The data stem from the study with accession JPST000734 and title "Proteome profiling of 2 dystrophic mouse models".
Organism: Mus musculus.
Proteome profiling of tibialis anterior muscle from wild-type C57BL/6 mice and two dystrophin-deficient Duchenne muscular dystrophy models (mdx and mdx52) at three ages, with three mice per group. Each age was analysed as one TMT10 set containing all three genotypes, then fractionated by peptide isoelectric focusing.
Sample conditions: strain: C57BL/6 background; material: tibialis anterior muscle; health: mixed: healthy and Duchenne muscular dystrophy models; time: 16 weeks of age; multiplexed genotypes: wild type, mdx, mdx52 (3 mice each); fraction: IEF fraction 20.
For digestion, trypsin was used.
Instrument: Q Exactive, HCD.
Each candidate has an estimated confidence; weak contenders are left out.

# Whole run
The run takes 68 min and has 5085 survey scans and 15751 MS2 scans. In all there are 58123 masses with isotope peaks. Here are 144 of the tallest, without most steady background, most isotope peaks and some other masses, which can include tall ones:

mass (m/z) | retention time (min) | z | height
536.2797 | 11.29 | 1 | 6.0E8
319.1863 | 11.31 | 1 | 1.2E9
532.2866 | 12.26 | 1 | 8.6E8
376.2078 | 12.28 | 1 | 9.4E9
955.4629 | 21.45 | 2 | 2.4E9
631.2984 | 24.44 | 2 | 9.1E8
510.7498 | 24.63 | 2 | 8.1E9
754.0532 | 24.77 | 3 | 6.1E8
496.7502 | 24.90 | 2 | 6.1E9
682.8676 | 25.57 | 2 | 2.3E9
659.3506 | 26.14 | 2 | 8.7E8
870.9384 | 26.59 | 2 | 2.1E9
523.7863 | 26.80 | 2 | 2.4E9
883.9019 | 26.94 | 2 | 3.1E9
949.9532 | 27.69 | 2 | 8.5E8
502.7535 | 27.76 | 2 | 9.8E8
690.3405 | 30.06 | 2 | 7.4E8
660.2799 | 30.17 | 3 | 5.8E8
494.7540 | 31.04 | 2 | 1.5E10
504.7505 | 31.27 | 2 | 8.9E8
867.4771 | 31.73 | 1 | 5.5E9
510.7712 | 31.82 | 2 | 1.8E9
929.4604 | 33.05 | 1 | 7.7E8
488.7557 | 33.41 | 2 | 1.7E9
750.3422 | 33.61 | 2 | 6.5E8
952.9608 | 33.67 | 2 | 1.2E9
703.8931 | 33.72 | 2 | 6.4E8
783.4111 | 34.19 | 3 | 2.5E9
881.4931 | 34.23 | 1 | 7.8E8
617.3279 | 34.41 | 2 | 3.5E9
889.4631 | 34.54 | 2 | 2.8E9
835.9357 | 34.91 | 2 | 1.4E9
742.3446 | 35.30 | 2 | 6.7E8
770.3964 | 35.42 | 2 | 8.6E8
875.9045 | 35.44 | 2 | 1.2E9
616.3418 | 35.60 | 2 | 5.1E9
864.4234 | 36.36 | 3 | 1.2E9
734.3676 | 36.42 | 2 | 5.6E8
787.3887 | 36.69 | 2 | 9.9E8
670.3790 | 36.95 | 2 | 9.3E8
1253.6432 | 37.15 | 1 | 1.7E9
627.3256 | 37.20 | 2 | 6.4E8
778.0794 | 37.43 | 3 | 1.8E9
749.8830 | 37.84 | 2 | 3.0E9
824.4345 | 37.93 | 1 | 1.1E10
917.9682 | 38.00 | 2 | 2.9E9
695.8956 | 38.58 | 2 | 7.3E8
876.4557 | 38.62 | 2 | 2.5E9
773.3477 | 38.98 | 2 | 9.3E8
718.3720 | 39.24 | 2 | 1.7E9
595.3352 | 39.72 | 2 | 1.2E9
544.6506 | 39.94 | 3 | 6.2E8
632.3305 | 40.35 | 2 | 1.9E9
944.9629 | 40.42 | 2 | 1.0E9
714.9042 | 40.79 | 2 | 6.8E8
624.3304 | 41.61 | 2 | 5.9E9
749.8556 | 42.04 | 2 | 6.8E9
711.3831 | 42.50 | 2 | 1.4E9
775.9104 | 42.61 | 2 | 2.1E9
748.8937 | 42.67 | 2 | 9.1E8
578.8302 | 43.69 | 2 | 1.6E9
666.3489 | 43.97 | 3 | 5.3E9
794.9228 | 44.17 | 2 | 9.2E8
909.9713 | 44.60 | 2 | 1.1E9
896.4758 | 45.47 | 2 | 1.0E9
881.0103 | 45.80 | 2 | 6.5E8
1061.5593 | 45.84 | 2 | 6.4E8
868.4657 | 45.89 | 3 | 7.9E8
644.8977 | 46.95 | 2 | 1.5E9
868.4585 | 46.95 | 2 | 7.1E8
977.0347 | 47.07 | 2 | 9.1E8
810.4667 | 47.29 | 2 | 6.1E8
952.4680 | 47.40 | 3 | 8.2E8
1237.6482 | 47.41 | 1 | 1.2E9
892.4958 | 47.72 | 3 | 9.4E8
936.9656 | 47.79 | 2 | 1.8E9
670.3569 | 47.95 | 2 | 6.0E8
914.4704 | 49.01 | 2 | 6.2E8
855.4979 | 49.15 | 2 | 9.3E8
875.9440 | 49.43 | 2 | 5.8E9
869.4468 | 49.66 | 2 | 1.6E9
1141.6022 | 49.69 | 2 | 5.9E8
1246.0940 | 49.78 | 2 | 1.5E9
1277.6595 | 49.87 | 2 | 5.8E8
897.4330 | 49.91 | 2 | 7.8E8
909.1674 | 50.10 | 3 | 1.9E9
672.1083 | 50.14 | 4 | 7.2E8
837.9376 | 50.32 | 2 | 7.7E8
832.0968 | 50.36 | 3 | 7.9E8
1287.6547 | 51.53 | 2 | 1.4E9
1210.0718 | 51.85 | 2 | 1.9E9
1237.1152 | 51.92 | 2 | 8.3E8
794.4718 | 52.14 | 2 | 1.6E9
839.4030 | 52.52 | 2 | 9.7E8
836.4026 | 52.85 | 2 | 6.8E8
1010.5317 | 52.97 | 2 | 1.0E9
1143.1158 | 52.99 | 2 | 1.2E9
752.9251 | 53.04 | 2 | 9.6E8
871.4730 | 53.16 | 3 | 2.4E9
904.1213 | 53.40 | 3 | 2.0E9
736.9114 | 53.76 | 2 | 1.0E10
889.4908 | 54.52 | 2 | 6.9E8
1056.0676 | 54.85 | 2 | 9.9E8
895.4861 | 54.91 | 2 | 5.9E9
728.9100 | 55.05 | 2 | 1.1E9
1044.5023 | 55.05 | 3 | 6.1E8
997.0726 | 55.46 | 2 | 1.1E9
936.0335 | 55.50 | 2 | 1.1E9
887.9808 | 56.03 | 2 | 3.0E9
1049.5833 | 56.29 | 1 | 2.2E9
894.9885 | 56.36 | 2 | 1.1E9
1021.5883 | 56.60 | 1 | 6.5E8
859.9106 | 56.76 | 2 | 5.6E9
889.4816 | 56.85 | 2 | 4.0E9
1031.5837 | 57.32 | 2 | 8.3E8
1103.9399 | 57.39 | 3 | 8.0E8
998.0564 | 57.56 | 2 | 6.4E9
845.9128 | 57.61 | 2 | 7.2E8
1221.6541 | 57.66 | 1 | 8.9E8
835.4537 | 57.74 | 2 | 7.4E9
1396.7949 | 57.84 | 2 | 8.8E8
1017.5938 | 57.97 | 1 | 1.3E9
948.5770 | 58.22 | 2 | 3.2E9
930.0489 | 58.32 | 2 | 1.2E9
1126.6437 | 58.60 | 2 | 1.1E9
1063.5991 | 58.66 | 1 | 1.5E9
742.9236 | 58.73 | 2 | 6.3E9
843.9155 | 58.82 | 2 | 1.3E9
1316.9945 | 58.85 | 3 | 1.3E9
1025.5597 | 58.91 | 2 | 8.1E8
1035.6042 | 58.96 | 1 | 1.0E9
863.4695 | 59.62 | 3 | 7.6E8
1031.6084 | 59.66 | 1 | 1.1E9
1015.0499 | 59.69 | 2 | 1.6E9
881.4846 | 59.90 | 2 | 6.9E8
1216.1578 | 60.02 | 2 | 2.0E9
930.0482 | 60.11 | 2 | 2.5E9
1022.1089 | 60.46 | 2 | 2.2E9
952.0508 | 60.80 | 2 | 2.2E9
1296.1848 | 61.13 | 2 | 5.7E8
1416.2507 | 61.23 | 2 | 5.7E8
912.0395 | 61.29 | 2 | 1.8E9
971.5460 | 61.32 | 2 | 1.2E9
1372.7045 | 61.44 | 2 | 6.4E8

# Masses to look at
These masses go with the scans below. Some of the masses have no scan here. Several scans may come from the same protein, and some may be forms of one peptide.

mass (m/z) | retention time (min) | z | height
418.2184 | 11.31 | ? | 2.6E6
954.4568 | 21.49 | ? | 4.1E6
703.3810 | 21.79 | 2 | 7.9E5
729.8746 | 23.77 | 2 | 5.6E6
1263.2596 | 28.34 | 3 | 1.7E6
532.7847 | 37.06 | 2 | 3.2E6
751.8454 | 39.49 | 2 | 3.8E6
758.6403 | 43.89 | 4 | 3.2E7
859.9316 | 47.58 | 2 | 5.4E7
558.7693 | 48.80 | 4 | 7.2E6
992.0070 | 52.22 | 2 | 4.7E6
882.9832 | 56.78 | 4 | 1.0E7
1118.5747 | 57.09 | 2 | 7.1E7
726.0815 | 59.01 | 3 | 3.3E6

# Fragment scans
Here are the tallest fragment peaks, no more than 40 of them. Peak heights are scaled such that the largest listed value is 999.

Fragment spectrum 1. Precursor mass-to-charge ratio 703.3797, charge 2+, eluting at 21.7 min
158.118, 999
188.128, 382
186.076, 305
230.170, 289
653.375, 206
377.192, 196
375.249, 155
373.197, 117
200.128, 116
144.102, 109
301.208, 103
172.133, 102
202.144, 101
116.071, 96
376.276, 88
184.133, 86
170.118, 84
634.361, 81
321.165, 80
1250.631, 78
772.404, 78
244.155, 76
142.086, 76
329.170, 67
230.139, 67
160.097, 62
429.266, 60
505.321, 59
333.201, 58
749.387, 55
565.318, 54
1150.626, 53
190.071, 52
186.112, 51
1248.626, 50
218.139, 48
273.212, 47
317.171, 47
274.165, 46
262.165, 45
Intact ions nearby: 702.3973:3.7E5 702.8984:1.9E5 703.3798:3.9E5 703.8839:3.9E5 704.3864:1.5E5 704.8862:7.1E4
ID: [TMT6plex]-AQK[Succinyl]DEEK[TMT6plex]
Conf.: possible
From: Tropomyosin alpha-1 chain (Tpm1, P58771), if the peptide is right
Labelled peaks: {"y1": 376.276, "y2": 505.321, "y3": 634.361, "y4": 749.387, "b1": 301.208, "b2": 429.266, "b4": 772.404, "a1": 273.212, "cleaved tag": 230.170}

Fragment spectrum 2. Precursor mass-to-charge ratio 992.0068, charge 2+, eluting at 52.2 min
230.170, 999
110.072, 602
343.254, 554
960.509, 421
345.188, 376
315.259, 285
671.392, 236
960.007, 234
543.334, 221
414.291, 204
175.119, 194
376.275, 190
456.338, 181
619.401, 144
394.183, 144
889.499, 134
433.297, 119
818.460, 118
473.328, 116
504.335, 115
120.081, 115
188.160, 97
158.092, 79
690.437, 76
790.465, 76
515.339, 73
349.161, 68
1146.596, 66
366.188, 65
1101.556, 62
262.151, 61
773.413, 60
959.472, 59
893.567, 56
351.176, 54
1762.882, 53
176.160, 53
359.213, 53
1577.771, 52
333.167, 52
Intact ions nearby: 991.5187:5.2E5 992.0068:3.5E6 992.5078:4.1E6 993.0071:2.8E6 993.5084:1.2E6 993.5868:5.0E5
ID: [TMT6plex]-LAEQFAAGEVLTDM[Oxidation]SR
Conf.: confident
From: Serine/threonine-protein kinase VRK1 (Vrk1, Q80X41)
Labelled peaks: {"y1": 175.119, "y2": 262.151, "b1": 343.254, "b2": 414.291, "b3": 543.334, "b4": 671.392, "b5": 818.460, "b6": 889.499, "b9": 1146.596, "y1-NH3": 158.092, "y3-CH4SO": 345.188, "y7-CH4SO": 773.413, "y11-CH4SO": 1101.556, "a1": 315.259, "a3": 515.339, "a5": 790.465, "p-CH4SO 2+": 960.007, "immonium F": 120.081, "cleaved tag": 230.170, "p-CH4SO 2+ M+1": 960.509}

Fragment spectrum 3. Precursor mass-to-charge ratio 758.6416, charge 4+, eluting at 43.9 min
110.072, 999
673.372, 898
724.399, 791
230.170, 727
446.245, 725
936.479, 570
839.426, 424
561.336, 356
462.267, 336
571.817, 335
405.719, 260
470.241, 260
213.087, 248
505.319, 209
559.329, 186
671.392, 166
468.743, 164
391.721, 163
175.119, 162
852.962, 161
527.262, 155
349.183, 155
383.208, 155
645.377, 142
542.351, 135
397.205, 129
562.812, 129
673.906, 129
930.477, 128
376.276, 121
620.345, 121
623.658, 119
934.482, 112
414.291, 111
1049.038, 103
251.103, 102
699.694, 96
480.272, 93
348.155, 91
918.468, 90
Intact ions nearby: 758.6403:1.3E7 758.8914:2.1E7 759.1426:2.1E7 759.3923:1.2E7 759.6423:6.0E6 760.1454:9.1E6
ID: [TMT6plex]-TDLNHENLK[TMT6plex]GGDDLDPN[Deamidated]YVLSSR
Conf.: possible
From: Creatine kinase M-type (Ckm, P07310), if the peptide is right
Labelled peaks: {"y1": 175.119, "y3": 349.183, "y4": 462.267, "y5": 561.336, "y6": 724.399, "y7": 839.426, "y8": 936.479, "y8 2+": 468.743, "b2": 446.245, "b3": 559.329, "b4": 673.372, "b5 2+": 405.719, "b6 2+": 470.241, "b7 2+": 527.262, "b13 2+": 934.482, "y8-H2O": 918.468, "b5-NH3 2+": 397.205, "a4": 645.377, "internal DP": 213.087, "immonium H": 110.072, "cleaved tag": 230.170}

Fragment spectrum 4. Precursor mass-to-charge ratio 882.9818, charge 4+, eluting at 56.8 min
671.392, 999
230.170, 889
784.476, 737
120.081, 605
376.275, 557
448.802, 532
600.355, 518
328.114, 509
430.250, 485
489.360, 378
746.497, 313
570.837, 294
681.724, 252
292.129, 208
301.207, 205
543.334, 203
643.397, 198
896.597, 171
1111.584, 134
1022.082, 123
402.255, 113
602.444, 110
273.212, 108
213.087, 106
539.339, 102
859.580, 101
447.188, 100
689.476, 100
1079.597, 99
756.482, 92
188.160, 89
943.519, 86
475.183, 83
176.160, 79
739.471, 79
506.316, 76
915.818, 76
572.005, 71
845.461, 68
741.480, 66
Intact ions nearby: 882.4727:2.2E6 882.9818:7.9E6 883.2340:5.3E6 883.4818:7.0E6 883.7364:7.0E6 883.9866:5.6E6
ID: [TMT6plex]-AELGALPDDFIDSLEK[TMT6plex]TDEDK[TMT6plex]YK[TMT6plex]
Conf.: confident
From: Neurolysin, mitochondrial (Nln, Q91YP2)
Labelled peaks: {"y1": 376.275, "y2": 539.339, "y3": 896.597, "y3 2+": 448.802, "y4 2+": 506.316, "y5 2+": 570.837, "y8 3+": 572.005, "y11 2+": 1022.082, "y11 3+": 681.724, "y12 2+": 1079.597, "y17 3+": 915.818, "b1": 301.207, "b2": 430.250, "b3": 543.334, "b4": 600.355, "b5": 671.392, "b6": 784.476, "b9": 1111.584, "a1": 273.212, "a2": 402.255, "a5": 643.397, "a6": 756.482, "internal PD": 213.087, "internal PDD": 328.114, "internal PDDF": 475.183, "immonium F": 120.081, "cleaved tag": 230.170}

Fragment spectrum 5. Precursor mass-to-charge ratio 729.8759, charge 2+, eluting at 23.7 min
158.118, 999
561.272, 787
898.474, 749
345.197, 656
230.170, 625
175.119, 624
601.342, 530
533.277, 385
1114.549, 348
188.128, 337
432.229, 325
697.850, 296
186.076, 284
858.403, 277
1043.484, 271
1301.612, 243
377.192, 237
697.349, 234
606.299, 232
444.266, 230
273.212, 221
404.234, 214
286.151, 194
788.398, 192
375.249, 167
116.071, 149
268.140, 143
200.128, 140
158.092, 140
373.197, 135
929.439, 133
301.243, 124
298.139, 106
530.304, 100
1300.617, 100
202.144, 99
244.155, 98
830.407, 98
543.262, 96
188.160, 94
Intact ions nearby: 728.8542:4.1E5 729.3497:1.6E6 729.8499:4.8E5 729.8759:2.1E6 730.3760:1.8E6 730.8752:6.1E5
ID: [TMT6plex]-DSEPAEAGGIQR
Conf.: confident
From: Sorting nexin-9 (Snx9, Q91VH2)
Labelled peaks: {"y1": 175.119, "y5": 530.304, "y6": 601.342, "y9": 898.474, "y11": 1114.549, "b1": 345.197, "b2": 432.229, "b3": 561.272, "b6": 858.403, "b7": 929.439, "b9": 1043.484, "y1-NH3": 158.092, "y2-NH3": 286.151, "b3-H2O": 543.262, "a2": 404.234, "a3": 533.277, "a6": 830.407, "internal EPA": 298.139, "cleaved tag": 230.170}

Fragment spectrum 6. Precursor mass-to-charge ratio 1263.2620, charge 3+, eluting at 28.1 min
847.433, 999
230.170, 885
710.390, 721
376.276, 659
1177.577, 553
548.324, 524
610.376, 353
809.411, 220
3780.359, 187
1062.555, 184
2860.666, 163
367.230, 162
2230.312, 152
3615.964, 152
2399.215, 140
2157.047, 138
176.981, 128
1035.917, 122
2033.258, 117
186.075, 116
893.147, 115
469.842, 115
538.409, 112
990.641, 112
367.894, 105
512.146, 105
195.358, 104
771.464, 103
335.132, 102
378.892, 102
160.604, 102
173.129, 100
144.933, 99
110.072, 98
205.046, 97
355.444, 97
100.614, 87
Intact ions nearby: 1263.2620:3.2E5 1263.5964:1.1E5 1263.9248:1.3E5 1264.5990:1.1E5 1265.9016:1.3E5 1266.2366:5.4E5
ID: [TMT6plex]-HAEQNGPVDGQGDNPGSQAAEHGADTAVPSDGDK[TMT6plex] as its M+1 isotope
Conf.: possible
From: Heat shock 70 kDa protein 4 (Hspa4, Q61316), if the peptide is right
Labelled peaks: {"y1": 376.276, "y3": 548.324, "y6": 847.433, "b1": 367.230, "b5": 809.411, "b8": 1062.555, "b9": 1177.577, "immonium H": 110.072, "cleaved tag": 230.170}

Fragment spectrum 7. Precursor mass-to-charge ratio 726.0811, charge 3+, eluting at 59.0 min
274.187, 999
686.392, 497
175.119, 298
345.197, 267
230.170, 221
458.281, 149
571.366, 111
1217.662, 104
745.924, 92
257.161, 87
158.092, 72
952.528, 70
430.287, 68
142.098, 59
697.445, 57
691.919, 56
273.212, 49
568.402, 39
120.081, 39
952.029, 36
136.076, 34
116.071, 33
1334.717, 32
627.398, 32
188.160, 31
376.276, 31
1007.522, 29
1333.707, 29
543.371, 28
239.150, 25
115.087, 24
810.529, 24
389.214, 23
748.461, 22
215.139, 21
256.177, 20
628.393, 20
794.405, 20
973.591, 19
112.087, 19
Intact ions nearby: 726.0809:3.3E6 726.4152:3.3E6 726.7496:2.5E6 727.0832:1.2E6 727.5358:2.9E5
ID: [TMT6plex]-DLLDPIK[TMT6plex]ELYEDVR
Conf.: confident
From: E3 ubiquitin-protein ligase MYCBP2 (Mycbp2, Q7TPH6)
Labelled peaks: {"y1": 175.119, "y2": 274.187, "y3": 389.214, "y6": 794.405, "y10 2+": 745.924, "b1": 345.197, "b2": 458.281, "b3": 571.366, "b4": 686.392, "b7 2+": 627.398, "b8 2+": 691.919, "b9 2+": 748.461, "b12 2+": 952.029, "y1-NH3": 158.092, "y2-H2O": 256.177, "y2-NH3": 257.161, "a2": 430.287, "a3": 543.371, "internal PIK[TMT6plex]": 568.402, "internal PIK[TMT6plex]E": 697.445, "internal PIK[TMT6plex]EL": 810.529, "internal PIK[TMT6plex]ELY": 973.591, "immonium R-NH3": 112.087, "immonium Y": 136.076, "cleaved tag": 230.170, "b12 2+ M+1": 952.528}

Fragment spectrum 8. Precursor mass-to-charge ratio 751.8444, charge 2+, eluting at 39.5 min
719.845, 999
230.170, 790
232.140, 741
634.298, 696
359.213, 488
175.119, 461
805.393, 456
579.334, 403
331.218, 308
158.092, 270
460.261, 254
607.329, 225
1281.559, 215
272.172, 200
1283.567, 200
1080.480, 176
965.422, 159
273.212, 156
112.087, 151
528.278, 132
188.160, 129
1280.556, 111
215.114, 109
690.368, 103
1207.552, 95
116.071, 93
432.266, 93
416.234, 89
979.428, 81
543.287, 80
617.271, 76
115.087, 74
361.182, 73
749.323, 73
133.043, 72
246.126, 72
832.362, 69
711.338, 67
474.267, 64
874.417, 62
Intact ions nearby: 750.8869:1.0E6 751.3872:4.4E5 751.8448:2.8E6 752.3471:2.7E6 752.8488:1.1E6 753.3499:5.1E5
ID: [TMT6plex]-ETFM[Oxidation]DC[Carbamidomethyl]LEGR
Conf.: confident
From: Prothrombin (F2, P19221)
Labelled peaks: {"y1": 175.119, "y2": 232.140, "y3": 361.182, "y4": 474.267, "y5": 634.298, "y6": 749.323, "b1": 359.213, "b2": 460.261, "b3": 607.329, "y1-NH3": 158.092, "y2-NH3": 215.114, "y5-NH3": 617.271, "y7-CH4SO": 832.362, "y8-CH4SO": 979.428, "y9-CH4SO": 1080.480, "b4-CH4SO": 690.368, "b5-CH4SO": 805.393, "b6-CH4SO": 965.422, "b8-CH4SO": 1207.552, "a1": 331.218, "a2": 432.266, "a3": 579.334, "p-CH4SO 2+": 719.845, "immonium R-NH3": 112.087, "immonium C(cam)": 133.043, "cleaved tag": 230.170}

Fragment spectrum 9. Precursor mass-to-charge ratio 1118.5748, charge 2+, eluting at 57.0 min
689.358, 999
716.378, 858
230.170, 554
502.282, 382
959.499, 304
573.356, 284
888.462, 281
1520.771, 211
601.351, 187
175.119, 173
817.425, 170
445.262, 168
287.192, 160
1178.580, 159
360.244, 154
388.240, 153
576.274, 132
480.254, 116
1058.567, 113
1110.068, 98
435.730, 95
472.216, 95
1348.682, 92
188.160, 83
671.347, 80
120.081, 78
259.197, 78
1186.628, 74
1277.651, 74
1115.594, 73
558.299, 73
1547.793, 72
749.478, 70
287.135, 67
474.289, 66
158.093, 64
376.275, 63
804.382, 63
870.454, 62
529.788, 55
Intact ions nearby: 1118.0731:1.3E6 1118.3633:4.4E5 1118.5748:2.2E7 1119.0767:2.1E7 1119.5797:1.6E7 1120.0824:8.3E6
ID: unknown

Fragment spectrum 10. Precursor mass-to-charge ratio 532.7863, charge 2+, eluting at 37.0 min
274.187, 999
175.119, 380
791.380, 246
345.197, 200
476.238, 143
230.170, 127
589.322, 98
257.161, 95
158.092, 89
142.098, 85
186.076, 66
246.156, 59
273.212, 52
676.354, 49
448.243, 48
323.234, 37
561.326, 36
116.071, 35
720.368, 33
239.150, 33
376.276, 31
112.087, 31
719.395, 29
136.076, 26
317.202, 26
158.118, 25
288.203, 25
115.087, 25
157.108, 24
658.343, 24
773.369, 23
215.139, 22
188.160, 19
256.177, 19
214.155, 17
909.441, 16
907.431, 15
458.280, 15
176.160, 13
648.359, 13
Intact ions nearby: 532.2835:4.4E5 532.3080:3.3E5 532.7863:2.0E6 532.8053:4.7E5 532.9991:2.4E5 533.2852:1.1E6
ID: [TMT6plex]-DMLSDVR
Conf.: confident
From: Epidermal growth factor receptor substrate 15-like 1 (Eps15l1, Q60902)
Labelled peaks: {"y1": 175.119, "y2": 274.187, "y6": 720.368, "b1": 345.197, "b2": 476.238, "b3": 589.322, "b4": 676.354, "b5": 791.380, "y1-H2O": 157.108, "y1-NH3": 158.092, "y2-H2O": 256.177, "y2-NH3": 257.161, "b4-H2O": 658.343, "b5-H2O": 773.369, "a1": 317.202, "a2": 448.243, "a3": 561.326, "a4": 648.359, "immonium R-NH3": 112.087, "cleaved tag": 230.170}

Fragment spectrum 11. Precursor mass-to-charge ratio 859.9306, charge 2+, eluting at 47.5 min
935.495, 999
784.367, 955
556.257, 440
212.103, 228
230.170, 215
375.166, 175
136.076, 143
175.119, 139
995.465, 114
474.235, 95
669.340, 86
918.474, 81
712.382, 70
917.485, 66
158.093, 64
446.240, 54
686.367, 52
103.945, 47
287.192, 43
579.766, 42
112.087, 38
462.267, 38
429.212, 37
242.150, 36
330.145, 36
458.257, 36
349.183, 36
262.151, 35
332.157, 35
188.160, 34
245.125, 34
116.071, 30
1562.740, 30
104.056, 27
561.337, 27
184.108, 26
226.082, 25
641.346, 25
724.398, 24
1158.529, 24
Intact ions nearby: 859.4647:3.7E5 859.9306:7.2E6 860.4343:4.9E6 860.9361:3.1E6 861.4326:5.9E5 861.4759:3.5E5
ID: [TMT6plex]-GGDD[Dehydrated]LDPNYVLSSR
Conf.: possible
Could also be: [TMT6plex]-GGD[Dehydrated]DLDPNYVLSSR - possible
Too few site-determining ions to place the modification firmly.
From: Creatine kinase M-type (Ckm, P07310) (or a close relative)
Labelled peaks for the first candidate: {"y1": 175.119, "y2": 262.151, "y3": 349.183, "y4": 462.267, "y5": 561.337, "y6": 724.398, "y8": 935.495, "b1": 287.192, "b4": 556.257, "b5": 669.340, "b6": 784.367, "b8": 995.465, "b9": 1158.529, "y1-NH3": 158.093, "y2-NH3": 245.125, "y3-NH3": 332.157, "y8-H2O": 917.485, "y8-NH3": 918.474, "a5": 641.346, "internal PN-CO": 184.108, "internal PN": 212.103, "internal PNY": 375.166, "internal PNYV": 474.235, "immonium R-NH3": 112.087, "immonium Y": 136.076, "cleaved tag": 230.170}

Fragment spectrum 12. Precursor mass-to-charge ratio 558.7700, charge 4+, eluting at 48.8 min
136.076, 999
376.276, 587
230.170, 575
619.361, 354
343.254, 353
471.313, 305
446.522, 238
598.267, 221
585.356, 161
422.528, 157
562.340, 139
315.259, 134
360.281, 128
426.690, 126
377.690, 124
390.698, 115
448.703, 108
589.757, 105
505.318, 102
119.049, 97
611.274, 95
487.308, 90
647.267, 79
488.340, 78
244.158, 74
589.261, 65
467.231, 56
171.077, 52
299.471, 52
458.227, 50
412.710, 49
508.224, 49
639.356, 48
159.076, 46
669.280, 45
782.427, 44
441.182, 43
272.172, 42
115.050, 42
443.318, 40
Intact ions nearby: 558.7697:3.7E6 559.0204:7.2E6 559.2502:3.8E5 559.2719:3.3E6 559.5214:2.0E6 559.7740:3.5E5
ID: [TMT6plex]-IQNTGDYYDLYGGEK[TMT6plex], carrying a calcium ion in place of two protons (+37.947 Da) at an undetermined site
Conf.: probable
From: Tyrosine-protein phosphatase non-receptor type 11 (Ptpn11, P35235)
Labelled peaks: {"y1": 376.276, "y2": 505.318, "y3": 562.340, "y4": 619.361, "y5": 782.427, "b1": 343.254, "b2": 471.313, "b3": 585.356, "y2-H2O": 487.308, "y2-H2O 2+": 244.158, "a1": 315.259, "a2": 443.318, "internal GG": 115.050, "internal TG": 159.076, "immonium Y": 136.076, "cleaved tag": 230.170}

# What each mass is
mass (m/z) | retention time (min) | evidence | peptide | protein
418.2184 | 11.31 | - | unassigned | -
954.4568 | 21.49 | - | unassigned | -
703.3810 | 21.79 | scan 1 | [TMT6plex]-AQK[Succinyl]DEEK[TMT6plex] (only a guess) | Tpm1, if the peptide is right
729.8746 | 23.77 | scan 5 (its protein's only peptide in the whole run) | [TMT6plex]-DSEPAEAGGIQR | Snx9 (rests on one peptide)
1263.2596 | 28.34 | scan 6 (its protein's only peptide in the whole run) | [TMT6plex]-HAEQNGPVDGQGDNPGSQAAEHGADTAVPSDGDK[TMT6plex] as its M+1 isotope (uncertain) | Hspa4, if the peptide is right (rests on one peptide)
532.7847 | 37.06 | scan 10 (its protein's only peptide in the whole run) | [TMT6plex]-DMLSDVR | Eps15l1 (rests on one peptide)
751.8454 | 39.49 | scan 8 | [TMT6plex]-ETFM[Oxidation]DC[Carbamidomethyl]LEGR | F2
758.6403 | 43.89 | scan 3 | [TMT6plex]-TDLNHENLK[TMT6plex]GGDDLDPN[Deamidated]YVLSSR (only a guess) | Ckm, if the peptide is right
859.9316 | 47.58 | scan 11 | [TMT6plex]-GGDD[Dehydrated]LDPNYVLSSR (site uncertain) | Ckm (or a close relative)
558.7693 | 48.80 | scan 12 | [TMT6plex]-IQNTGDYYDLYGGEK[TMT6plex] with a calcium ion in place of two protons (+37.947 Da); the site is not settled | Ptpn11
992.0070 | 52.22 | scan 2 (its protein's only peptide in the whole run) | [TMT6plex]-LAEQFAAGEVLTDM[Oxidation]SR | Vrk1 (rests on one peptide)
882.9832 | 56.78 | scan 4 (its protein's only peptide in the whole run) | [TMT6plex]-AELGALPDDFIDSLEK[TMT6plex]TDEDK[TMT6plex]YK[TMT6plex] | Nln (rests on one peptide)
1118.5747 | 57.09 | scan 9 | unassigned | -
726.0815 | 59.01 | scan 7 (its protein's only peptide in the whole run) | [TMT6plex]-DLLDPIK[TMT6plex]ELYEDVR | Mycbp2 (rests on one peptide)